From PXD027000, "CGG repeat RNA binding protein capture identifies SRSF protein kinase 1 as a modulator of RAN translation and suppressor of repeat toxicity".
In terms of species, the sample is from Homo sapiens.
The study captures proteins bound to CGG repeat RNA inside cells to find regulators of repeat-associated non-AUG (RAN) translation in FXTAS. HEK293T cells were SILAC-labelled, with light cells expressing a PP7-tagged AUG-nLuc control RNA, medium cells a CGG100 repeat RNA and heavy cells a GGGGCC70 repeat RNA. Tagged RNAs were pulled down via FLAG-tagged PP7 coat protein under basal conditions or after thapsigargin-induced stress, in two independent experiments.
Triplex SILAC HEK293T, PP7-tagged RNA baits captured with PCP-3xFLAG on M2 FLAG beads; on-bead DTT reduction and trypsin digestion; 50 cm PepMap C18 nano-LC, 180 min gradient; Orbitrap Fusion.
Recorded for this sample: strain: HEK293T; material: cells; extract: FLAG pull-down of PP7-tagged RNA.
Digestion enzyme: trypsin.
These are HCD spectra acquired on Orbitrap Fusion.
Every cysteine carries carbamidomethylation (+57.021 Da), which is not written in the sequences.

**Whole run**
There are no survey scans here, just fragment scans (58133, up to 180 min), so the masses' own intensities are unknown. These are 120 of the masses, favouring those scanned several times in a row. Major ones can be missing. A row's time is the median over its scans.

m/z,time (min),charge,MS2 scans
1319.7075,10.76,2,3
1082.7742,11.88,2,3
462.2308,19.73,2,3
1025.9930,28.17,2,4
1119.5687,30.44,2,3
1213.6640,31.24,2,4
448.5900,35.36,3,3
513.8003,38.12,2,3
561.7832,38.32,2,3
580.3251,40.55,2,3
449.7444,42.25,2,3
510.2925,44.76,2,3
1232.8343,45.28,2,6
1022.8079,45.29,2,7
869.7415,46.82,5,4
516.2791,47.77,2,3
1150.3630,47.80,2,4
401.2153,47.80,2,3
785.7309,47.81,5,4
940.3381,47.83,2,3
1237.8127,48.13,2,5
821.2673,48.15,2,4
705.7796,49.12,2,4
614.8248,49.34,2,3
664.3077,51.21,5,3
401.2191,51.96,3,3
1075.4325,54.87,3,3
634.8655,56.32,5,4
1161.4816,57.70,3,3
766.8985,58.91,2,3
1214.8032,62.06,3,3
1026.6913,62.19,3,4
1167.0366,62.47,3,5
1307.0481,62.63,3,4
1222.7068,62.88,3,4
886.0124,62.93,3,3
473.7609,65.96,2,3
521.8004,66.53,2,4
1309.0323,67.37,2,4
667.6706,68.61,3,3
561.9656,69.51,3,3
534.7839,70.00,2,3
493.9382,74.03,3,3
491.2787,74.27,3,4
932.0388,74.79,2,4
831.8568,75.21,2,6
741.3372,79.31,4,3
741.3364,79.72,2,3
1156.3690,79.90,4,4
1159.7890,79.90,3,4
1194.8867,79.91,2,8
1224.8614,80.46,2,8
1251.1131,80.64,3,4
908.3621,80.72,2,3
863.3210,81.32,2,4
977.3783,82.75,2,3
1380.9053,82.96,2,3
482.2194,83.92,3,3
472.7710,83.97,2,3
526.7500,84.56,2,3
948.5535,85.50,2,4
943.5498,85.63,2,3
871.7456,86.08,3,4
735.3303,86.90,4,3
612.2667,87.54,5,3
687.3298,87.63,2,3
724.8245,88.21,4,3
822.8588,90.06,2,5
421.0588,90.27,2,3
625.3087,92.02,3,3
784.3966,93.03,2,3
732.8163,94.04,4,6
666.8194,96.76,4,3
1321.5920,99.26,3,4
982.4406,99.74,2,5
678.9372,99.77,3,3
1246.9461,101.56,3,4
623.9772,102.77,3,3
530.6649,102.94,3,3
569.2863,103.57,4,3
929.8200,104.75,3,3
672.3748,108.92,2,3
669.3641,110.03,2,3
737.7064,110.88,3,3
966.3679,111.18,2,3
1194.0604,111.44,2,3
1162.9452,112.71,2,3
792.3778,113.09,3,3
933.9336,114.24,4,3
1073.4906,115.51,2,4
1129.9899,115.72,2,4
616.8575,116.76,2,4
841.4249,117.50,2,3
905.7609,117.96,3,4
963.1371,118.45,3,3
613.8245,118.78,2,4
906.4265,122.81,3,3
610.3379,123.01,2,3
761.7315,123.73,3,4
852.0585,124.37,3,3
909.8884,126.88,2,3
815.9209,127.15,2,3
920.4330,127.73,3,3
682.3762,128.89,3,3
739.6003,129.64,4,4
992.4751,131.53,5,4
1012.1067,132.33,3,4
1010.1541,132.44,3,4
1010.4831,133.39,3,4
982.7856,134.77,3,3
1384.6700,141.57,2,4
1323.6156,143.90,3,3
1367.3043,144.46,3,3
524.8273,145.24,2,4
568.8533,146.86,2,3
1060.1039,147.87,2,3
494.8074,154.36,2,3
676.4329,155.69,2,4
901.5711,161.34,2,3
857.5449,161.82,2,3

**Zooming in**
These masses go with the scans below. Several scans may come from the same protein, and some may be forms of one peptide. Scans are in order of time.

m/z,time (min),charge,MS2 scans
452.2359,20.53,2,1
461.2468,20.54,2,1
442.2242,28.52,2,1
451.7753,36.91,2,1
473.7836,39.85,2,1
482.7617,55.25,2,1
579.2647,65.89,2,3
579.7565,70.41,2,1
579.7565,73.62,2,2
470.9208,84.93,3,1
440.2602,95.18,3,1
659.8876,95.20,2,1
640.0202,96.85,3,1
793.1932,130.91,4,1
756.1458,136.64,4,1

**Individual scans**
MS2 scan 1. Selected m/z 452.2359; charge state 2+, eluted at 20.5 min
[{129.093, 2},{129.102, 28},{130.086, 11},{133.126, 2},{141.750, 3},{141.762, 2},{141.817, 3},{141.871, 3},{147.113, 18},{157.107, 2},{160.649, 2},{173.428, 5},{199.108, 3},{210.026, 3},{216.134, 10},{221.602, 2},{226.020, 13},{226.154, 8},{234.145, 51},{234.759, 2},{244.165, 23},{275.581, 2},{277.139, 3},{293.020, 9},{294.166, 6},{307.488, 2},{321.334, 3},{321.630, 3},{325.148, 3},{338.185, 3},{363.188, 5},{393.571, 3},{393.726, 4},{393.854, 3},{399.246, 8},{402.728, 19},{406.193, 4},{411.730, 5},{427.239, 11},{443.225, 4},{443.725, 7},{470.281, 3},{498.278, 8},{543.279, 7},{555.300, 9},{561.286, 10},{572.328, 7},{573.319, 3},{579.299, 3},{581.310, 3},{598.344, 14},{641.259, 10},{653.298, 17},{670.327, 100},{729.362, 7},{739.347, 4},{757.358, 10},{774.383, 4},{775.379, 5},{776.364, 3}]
Peak assignments: y1-H2O 129.10, y1-NH3 130.09, y1 147.11, y2-H2O 216.13, y2 234.15, a4 399.25, y4 406.19, b4 427.24, prec-NH3++ 443.73, a5 470.28, b5 498.28, b6 555.30, b7-NH3 653.30, b7 670.33, a8 729.36, b8-H2O 739.35, b8 757.36
Shortlist:
  RGNVAGDSK [99%]
Source protein: Elongation factor 1-alpha 1 (EEF1A1, P68104) (or a close relative)

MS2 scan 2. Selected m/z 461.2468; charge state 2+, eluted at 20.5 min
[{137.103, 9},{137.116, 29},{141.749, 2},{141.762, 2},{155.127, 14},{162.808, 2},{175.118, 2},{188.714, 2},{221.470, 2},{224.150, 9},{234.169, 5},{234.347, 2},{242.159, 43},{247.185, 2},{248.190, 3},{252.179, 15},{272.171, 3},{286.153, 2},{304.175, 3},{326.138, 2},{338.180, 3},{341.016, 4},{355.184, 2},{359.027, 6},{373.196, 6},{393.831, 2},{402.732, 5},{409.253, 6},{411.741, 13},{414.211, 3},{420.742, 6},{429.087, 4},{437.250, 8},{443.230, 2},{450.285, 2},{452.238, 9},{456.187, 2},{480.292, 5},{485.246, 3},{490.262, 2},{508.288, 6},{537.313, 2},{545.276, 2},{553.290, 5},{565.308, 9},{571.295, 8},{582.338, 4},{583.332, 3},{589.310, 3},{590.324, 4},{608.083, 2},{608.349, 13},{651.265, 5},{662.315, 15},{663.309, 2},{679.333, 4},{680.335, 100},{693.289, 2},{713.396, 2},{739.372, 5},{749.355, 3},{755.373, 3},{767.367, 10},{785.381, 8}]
Peak assignments: y1-H2O 137.12, y1 155.13, y2-H2O 224.15, y2 242.16, b3 338.18, a4 409.25, y4 414.21, b4 437.25, prec-H2O++ 452.24, a5 480.29, y5 485.25, b5 508.29, a6 537.31, b6 565.31, b7-NH3 663.31, b7 680.34, a8 739.37, b8-H2O 749.36, y8 755.37, b8 767.37
Shortlist:
  R(+10)GNVAGDSK(+8) [99%]
Source protein: Elongation factor 1-alpha 1 (EEF1A1, P68104) (or a close relative)

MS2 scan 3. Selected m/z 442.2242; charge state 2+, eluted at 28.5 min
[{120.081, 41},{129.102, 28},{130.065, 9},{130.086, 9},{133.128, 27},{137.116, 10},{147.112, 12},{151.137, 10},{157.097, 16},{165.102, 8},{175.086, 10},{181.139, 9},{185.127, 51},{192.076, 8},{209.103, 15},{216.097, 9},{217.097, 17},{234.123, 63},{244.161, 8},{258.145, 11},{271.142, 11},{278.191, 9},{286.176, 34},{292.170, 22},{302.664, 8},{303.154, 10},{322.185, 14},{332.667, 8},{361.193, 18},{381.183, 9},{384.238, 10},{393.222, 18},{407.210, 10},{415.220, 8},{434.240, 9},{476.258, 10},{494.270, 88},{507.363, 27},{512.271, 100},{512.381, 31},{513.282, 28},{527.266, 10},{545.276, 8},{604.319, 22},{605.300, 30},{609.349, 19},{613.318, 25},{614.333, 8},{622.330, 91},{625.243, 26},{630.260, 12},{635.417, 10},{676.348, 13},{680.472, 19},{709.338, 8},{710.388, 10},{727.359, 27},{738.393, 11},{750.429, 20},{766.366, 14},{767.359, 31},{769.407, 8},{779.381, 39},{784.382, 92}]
Peak assignments: Imm-F 120.08, y1 185.13, a2 234.12, y5-H2O++ 302.66, y5-NH3++ 303.15, y2 322.19, y3 393.22, y4-H2O 476.26, y4 494.27, y5-H2O 604.32, y5-NH3 605.30, y5 622.33
Shortlist:
  NFQTAHR(+10) [99%]
Source protein: PC4 and SFRS1-interacting protein (PSIP1, O75475)

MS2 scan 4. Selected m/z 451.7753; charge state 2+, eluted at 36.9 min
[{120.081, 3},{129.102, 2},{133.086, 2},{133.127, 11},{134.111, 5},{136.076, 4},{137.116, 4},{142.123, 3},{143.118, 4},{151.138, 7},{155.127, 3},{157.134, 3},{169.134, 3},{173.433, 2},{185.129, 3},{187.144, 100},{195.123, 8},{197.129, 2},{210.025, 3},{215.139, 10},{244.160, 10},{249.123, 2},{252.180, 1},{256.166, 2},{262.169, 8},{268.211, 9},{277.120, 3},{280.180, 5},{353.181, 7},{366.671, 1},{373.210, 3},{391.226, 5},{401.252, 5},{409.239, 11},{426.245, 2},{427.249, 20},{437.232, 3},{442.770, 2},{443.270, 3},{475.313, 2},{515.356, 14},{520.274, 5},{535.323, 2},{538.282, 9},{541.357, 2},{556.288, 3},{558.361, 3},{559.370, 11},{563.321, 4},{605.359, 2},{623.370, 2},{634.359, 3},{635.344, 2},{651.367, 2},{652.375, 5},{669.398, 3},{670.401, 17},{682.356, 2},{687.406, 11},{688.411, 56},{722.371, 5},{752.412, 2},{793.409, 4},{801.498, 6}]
Peak assignments: Imm-F 120.08, y1-H2O 133.13, y1-NH3 134.11, y1 151.14, a2 187.14, b2-H2O 197.13, b2 215.14, internal FE-CO 249.12, y2-H2O 262.17, internal FE 277.12, y2 280.18, y6++ 401.25, y3-H2O 409.24, y3 427.25, prec-H2O++ 442.77, internal EK(+4)FE 538.28, y4-H2O 541.36, y4 559.37, b5-H2O 605.36, b5 623.37, y5-H2O 670.40, y5 688.41, b6 752.41, y6 801.50
Shortlist:
  TIEK(+4)FEK(+4) [99%]
Source protein: Elongation factor 1-alpha 1 (EEF1A1, P68104) (or a close relative)

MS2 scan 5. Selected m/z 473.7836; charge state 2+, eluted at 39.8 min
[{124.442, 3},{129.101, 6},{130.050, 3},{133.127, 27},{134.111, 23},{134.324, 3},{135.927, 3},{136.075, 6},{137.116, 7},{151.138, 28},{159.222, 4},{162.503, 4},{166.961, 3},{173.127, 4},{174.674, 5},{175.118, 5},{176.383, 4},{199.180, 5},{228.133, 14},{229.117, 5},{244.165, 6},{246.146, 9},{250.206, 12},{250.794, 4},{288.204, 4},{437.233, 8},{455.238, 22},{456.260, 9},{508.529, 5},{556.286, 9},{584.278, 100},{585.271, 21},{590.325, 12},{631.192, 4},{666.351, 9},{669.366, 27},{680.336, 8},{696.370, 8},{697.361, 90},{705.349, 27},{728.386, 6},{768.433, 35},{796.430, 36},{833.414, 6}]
Peak assignments: y1-H2O 133.13, y1-NH3 134.11, Imm-Y 136.08, y1 151.14, y2 250.21, b3 455.24, a4 556.29, b4 584.28, a5 669.37, b5-NH3 680.34, b5 697.36, a6 768.43, b6 796.43
Shortlist:
  R(+6)YEEIVK(+4) [98%]
Source protein: Elongation factor 1-alpha 1 (EEF1A1, P68104) (or a close relative)

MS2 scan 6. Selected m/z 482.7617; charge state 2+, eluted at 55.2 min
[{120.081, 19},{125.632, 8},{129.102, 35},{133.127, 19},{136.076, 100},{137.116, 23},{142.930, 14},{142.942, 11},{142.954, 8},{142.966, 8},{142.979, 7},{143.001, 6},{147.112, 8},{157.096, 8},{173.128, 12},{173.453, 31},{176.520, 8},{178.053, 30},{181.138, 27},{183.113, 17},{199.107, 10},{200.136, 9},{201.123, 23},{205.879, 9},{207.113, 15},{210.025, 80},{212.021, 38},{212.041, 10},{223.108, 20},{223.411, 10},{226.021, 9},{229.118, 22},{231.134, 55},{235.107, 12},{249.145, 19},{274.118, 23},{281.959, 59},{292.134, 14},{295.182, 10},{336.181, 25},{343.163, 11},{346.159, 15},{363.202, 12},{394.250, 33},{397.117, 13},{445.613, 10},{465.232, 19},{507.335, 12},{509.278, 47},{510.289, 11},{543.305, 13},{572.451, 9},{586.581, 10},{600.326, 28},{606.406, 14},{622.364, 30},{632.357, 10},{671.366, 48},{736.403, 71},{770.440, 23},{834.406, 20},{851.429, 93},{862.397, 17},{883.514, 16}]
Peak assignments: y1 181.14, a2 201.12, b2 229.12, y2 295.18, b3 343.16, y3 394.25, y4 509.28, y5 622.36, y6 736.40, y7-NH3 834.41, y7 851.43
Shortlist:
  IDNLDVNR(+6) [99%]
Source protein: PC4 and SFRS1-interacting protein (PSIP1, O75475)

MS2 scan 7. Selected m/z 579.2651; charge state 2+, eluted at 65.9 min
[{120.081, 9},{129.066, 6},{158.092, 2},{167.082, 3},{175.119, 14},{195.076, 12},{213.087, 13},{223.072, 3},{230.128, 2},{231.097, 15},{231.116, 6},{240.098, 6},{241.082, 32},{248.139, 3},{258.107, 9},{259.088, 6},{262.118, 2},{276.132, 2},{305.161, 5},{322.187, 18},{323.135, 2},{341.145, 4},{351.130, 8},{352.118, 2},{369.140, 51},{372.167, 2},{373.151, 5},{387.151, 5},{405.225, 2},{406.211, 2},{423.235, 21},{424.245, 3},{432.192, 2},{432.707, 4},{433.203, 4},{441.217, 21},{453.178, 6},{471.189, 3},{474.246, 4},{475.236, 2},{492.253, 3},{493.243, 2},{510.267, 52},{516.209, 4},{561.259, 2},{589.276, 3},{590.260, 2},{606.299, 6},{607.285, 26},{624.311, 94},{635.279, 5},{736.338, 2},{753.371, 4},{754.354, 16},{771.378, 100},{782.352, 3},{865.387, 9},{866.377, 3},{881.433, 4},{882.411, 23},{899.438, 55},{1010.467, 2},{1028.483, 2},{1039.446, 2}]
Peak assignments: Imm-F 120.08, y1-NH3 158.09, y1 175.12, a2 231.10, internal EQ-H2O 240.10, b2-H2O 241.08, internal EQ 258.11, internal FN 262.12, y2-NH3 305.16, y2 322.19, b3-H2O 369.14, b3 387.15, y3-H2O 405.23, y3-NH3 406.21, y3 423.24, y7-H2O++ 441.22, y4-H2O 492.25, y4-NH3 493.24, y4 510.27, b4-H2O 516.21, y5-H2O 606.30, y5-NH3 607.29, y5 624.31, y6-H2O 753.37, y6-NH3 754.35, y6 771.38, y7-H2O 881.43, y7-NH3 882.41, y7 899.44, y8-H2O 1010.47, y8 1028.48
Shortlist:
  EEQFNSTFR [99%]

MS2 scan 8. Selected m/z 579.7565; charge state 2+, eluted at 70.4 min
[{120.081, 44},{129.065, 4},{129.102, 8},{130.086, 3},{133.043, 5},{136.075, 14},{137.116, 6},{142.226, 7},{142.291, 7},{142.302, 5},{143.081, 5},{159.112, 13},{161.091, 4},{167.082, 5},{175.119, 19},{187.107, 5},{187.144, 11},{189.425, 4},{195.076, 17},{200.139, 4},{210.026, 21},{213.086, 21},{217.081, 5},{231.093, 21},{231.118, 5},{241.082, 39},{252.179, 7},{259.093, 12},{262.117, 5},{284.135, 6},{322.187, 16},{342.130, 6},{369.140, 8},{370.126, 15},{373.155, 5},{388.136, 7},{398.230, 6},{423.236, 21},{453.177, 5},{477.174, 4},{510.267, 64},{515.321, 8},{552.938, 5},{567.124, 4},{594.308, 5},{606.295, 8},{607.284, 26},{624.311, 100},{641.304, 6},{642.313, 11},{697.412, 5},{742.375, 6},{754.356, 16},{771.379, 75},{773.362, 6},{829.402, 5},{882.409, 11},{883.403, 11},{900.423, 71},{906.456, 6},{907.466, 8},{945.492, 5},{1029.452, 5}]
Compared with scan 7, the neutral mass is about 0.98 Da heavier. The peaks in common include scan 7's y1, y2, y3, y4, y5 and y6. Moved by the same mass: that scan's b3 to 388.14, y7 to 900.42.
Peak assignments: Imm-F 120.08, y1 175.12, b2-H2O 241.08, b2 259.09, internal FN 262.12, y2 322.19, b3-H2O 370.13, b3 388.14, y3 423.24, y4 510.27, y5-H2O 606.30, y5-NH3 607.28, y5 624.31, y6-NH3 754.36, y6 771.38, y7-H2O 882.41, y7-NH3 883.40, y7 900.42
Shortlist:
  EEQ(deam)FNSTFR [99%]

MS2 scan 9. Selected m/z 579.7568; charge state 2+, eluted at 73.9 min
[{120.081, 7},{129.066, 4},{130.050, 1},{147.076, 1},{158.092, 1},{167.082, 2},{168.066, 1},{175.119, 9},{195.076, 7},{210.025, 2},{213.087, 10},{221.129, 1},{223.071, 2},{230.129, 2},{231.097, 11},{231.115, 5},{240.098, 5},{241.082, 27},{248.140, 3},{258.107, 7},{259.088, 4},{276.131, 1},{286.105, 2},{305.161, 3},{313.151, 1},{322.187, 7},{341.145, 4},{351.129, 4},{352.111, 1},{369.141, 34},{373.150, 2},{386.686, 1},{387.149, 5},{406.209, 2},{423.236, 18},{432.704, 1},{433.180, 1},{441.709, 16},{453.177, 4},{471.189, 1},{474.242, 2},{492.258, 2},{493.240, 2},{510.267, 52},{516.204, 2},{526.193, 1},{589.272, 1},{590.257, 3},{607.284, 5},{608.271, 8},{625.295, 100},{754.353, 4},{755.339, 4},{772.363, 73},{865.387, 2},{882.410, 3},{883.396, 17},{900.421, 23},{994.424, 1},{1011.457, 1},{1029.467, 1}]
The same precursor as scan 8, but 3 min later. A modification may sit on another residue here, which would move the fragments between the two sites. Shared peaks include that scan's y1, y2, y3, y4 and y7.
Peak assignments: Imm-F 120.08, y1-NH3 158.09, y1 175.12, a2 231.10, internal EQ-H2O 240.10, b2-H2O 241.08, internal EQ 258.11, y2-NH3 305.16, y5++ 313.15, y2 322.19, b3-H2O 369.14, y6++ 386.69, b3 387.15, y3-NH3 406.21, y3 423.24, y7-H2O++ 441.71, y4-H2O 492.26, y4-NH3 493.24, y4 510.27, b4-H2O 516.20, y5-H2O 607.28, y5-NH3 608.27, y5 625.30, y6-H2O 754.35, y6-NH3 755.34, y6 772.36, y7-H2O 882.41, y7-NH3 883.40, y7 900.42, y8-H2O 1011.46, y8 1029.47
Shortlist:
  EEQFN(deam)STFR [99%]

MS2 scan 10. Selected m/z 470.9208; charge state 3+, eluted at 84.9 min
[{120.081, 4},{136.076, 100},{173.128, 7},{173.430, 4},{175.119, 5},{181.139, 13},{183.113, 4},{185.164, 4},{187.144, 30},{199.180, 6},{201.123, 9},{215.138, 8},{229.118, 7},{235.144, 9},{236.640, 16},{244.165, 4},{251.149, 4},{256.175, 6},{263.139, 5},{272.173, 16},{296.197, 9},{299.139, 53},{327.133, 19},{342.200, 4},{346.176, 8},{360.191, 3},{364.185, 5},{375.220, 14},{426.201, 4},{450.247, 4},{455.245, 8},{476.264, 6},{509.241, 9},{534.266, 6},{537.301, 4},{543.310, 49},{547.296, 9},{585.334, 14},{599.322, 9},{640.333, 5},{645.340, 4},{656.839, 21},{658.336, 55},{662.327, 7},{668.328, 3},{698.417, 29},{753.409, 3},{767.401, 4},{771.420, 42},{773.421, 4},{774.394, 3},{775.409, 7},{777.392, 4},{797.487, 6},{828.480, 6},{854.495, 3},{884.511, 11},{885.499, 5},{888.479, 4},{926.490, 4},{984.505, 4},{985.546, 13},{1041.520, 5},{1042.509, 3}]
Peak assignments: Imm-Y 136.08, internal VT-CO 173.13, y1 181.14, internal VT-H2O 183.11, internal TI-CO 187.14, internal VT 201.12, internal TI 215.14, internal ID 229.12, internal YV-CO 235.14, y4++ 236.64, internal YV 263.14, a2 299.14, b2 327.13, internal IID 342.20, internal YVT-H2O 346.18, internal YVT 364.19, y3 375.22, b3 426.20, y4-NH3 455.25, b4-H2O 509.24, y5 543.31, b5 640.33, y6 658.34, b6 753.41, y7 771.42, y8 884.51, y9 985.55
Shortlist:
  YYVTIIDAPGHR(+6) [99%]
Source protein: Elongation factor 1-alpha 1 (EEF1A1, P68104) (or a close relative)

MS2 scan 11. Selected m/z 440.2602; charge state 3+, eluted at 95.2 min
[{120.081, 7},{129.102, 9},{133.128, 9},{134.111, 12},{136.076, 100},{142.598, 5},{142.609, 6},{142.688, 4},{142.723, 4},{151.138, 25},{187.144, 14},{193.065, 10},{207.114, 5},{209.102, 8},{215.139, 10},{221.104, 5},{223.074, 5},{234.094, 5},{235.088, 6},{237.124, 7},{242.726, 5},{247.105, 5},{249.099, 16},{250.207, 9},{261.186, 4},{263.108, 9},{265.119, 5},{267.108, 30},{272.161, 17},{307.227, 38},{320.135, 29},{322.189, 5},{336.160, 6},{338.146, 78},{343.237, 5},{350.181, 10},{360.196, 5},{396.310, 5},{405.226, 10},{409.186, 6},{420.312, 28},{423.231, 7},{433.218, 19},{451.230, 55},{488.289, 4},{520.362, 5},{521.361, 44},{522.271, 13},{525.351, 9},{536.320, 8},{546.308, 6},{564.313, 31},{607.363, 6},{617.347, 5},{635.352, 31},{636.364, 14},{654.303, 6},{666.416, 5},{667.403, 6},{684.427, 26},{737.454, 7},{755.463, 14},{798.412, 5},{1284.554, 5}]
Peak assignments: y1-H2O 133.13, y1-NH3 134.11, Imm-Y 136.08, y1 151.14, internal TL-CO 187.14, internal HA 209.10, internal TL 215.14, internal YT-CO 237.12, internal YT-H2O 247.11, b2-H2O 249.10, y2 250.21, y5++ 261.19, internal YT 265.12, b2 267.11, internal TLG 272.16, y3 307.23, b3-H2O 320.14, internal HAL 322.19, b3 338.15, y4 420.31, b4-H2O 433.22, b4 451.23, y5 521.36, a5 536.32, b5-H2O 546.31, b5 564.31, b6-H2O 617.35, b6 635.35, y6-H2O 666.42, y6-NH3 667.40, y6 684.43, y7-H2O 737.45, y7 755.46, b7 798.41
Shortlist:
  EHALLAYTLGVK(+4) [99%]
Source protein: Elongation factor 1-alpha 1 (EEF1A1, P68104) (or a close relative)

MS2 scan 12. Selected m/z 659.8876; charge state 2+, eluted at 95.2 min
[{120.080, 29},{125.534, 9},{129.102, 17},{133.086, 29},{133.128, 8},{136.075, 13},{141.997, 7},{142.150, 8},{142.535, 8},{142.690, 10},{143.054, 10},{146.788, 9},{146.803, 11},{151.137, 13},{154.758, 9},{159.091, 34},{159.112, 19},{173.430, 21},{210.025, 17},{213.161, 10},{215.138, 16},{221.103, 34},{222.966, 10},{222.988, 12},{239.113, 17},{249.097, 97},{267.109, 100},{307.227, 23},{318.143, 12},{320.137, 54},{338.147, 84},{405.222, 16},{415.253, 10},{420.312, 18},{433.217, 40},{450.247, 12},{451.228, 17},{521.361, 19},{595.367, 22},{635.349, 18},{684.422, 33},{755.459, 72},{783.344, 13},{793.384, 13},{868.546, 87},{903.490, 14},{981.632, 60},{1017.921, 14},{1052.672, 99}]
The same neutral mass as scan 11, in a different charge state and at about the same time. The peaks in common include scan 11's b4, b6, y1, y3, y4, y5, y6 and y7.
Peak assignments: y1-H2O 133.13, Imm-Y 136.08, y1 151.14, internal TL 215.14, a2 239.11, b2-H2O 249.10, b2 267.11, y3 307.23, b3-H2O 320.14, b3 338.15, y4 420.31, b4-H2O 433.22, b4 451.23, y5 521.36, y11++ 595.37, b6 635.35, y6 684.42, y7 755.46, y8 868.55, y9 981.63, y10 1052.67
Shortlist:
  EHALLAYTLGVK(+4) [99%]
Source protein: Elongation factor 1-alpha 1 (EEF1A1, P68104) (or a close relative)

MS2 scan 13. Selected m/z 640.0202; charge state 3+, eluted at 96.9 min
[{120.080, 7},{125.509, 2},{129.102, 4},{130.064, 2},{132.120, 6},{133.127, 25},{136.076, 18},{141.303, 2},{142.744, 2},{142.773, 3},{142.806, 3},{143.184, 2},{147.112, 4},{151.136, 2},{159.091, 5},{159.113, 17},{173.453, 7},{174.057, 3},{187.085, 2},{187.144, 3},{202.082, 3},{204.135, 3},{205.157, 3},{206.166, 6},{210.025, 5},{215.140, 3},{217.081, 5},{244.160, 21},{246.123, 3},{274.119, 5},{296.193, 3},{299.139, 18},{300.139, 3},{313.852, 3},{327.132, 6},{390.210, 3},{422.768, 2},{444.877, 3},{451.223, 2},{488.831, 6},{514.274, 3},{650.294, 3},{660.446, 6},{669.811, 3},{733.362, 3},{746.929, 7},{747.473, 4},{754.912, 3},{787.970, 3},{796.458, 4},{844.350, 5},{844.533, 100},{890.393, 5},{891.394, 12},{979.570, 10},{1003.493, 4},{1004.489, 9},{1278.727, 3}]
Peak assignments: Imm-F 120.08, y1-H2O 133.13, Imm-Y 136.08, y1 151.14, a2 299.14, b2 327.13, y13++ 746.93, y14++ 796.46, y8 979.57, y11 1278.73
Shortlist:
  YYVTIIDAPGHR(+6)DFIK(+4) [60%]
Source protein: Elongation factor 1-alpha 1 (EEF1A1, P68104) (or a close relative), if the peptide is right

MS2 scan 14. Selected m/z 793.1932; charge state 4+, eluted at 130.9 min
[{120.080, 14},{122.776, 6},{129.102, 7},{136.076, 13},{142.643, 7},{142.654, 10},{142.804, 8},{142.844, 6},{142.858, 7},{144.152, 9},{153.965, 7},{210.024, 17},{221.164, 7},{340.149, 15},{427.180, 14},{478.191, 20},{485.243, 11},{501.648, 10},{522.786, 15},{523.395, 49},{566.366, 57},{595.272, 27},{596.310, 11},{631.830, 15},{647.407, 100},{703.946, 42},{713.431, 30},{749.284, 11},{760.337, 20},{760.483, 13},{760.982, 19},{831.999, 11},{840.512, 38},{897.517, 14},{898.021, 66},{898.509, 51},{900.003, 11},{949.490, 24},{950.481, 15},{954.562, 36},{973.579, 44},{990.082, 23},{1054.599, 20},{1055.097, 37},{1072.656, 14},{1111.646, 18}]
Peak assignments: b11-H2O++ 522.79, y4 523.40, b12++ 596.31, b13++ 631.83, y11++ 647.41, y12++ 703.95, y13++ 760.48, y13++ iso1 760.98, y14-NH3++ 832.00, y14++ 840.51, y15++ 898.02, b10 949.49, y16++ 954.56, y17++ 990.08, y18++ 1054.60, y18++ iso1 1055.10
Shortlist:
  K(+4)DGNASGTTLLEALDCILPPTR(+6)PTDK(+4)PLR(+6) [90%]
Source protein: Elongation factor 1-alpha 1 (EEF1A1, P68104) (or a close relative)

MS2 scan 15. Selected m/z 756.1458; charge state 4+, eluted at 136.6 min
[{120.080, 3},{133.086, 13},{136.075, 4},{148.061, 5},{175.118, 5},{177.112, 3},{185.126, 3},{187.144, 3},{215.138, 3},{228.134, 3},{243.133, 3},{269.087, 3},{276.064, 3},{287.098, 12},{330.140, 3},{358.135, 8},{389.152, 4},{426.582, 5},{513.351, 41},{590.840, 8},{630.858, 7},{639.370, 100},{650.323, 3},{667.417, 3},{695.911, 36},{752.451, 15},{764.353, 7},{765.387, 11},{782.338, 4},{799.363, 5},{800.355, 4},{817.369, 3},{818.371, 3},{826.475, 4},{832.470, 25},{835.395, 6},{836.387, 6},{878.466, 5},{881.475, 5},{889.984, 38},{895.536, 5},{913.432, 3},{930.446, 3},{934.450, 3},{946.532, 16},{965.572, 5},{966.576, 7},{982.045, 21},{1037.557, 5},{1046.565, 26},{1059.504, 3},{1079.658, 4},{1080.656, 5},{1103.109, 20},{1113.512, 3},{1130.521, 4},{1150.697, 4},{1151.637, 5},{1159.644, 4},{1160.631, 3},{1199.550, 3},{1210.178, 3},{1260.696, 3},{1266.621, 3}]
Peak assignments: y1 175.12, internal AL 185.13, internal TL-CO 187.14, internal TL 215.14, internal LE 243.13, b3-H2O 269.09, internal DC 276.06, b3 287.10, a4 330.14, b4 358.14, internal LDC 389.15, y11+++ 426.58, y4 513.35, y10++ 590.84, y11-NH3++ 630.86, y11++ 639.37, y12++ 695.91, y13++ 752.45, b9-H2O 799.36, b9 817.37, b9 iso1 818.37, y7 826.48, y14++ 832.47, y15-NH3++ 881.48, y15++ 889.98, b10-NH3 913.43, b10 930.45, y16++ 946.53, y17++ 982.05, y18-H2O++ 1037.56, y18++ 1046.57, b11 1059.50, y19++ 1103.11, b12-NH3 1113.51, b12 1130.52, y20++ 1159.64, y21++ 1210.18, y22++ 1260.70
Shortlist:
  DGNASGTTLLEALDCILPPTRPTDKPLR [99%]
Source protein: Elongation factor 1-alpha 1 (EEF1A1, P68104) (or a close relative)

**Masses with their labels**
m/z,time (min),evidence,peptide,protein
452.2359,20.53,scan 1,RGNVAGDSK,EEF1A1 (or a close relative)
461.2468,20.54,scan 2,R(+10)GNVAGDSK(+8),EEF1A1 (or a close relative)
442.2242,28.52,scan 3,NFQTAHR(+10),PSIP1
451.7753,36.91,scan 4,TIEK(+4)FEK(+4),EEF1A1 (or a close relative)
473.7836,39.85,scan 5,R(+6)YEEIVK(+4),EEF1A1 (or a close relative)
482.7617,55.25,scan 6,IDNLDVNR(+6),PSIP1
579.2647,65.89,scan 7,EEQFNSTFR,-
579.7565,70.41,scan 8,EEQ(deam)FNSTFR,-
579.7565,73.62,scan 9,EEQFN(deam)STFR,-
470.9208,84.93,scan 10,YYVTIIDAPGHR(+6),EEF1A1 (or a close relative)
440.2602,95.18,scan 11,EHALLAYTLGVK(+4),EEF1A1 (or a close relative)
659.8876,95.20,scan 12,EHALLAYTLGVK(+4),EEF1A1 (or a close relative)
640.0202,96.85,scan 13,YYVTIIDAPGHR(+6)DFIK(+4) (uncertain),"EEF1A1 (or a close relative), if the peptide is right"
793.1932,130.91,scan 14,K(+4)DGNASGTTLLEALDCILPPTR(+6)PTDK(+4)PLR(+6),EEF1A1 (or a close relative)
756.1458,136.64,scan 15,DGNASGTTLLEALDCILPPTRPTDKPLR,EEF1A1 (or a close relative)

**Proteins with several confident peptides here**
- Scans 1, 2, 4, 5, 10, 11, 12, 14 and 15: 7 peptides of Elongation factor 1-alpha 1 (EEF1A1, P68104). These scans cover residues 38-44, 85-96, 135-146, 166-172, 219-247 and 322-330 of its 462 residues. Each could also come from a close relative. Scan 13 may belong here too.
- Scans 3 and 6: 2 peptides of PC4 and SFRS1-interacting protein (PSIP1, O75475). These scans cover residues 293-299 and 365-372 of its 530 residues.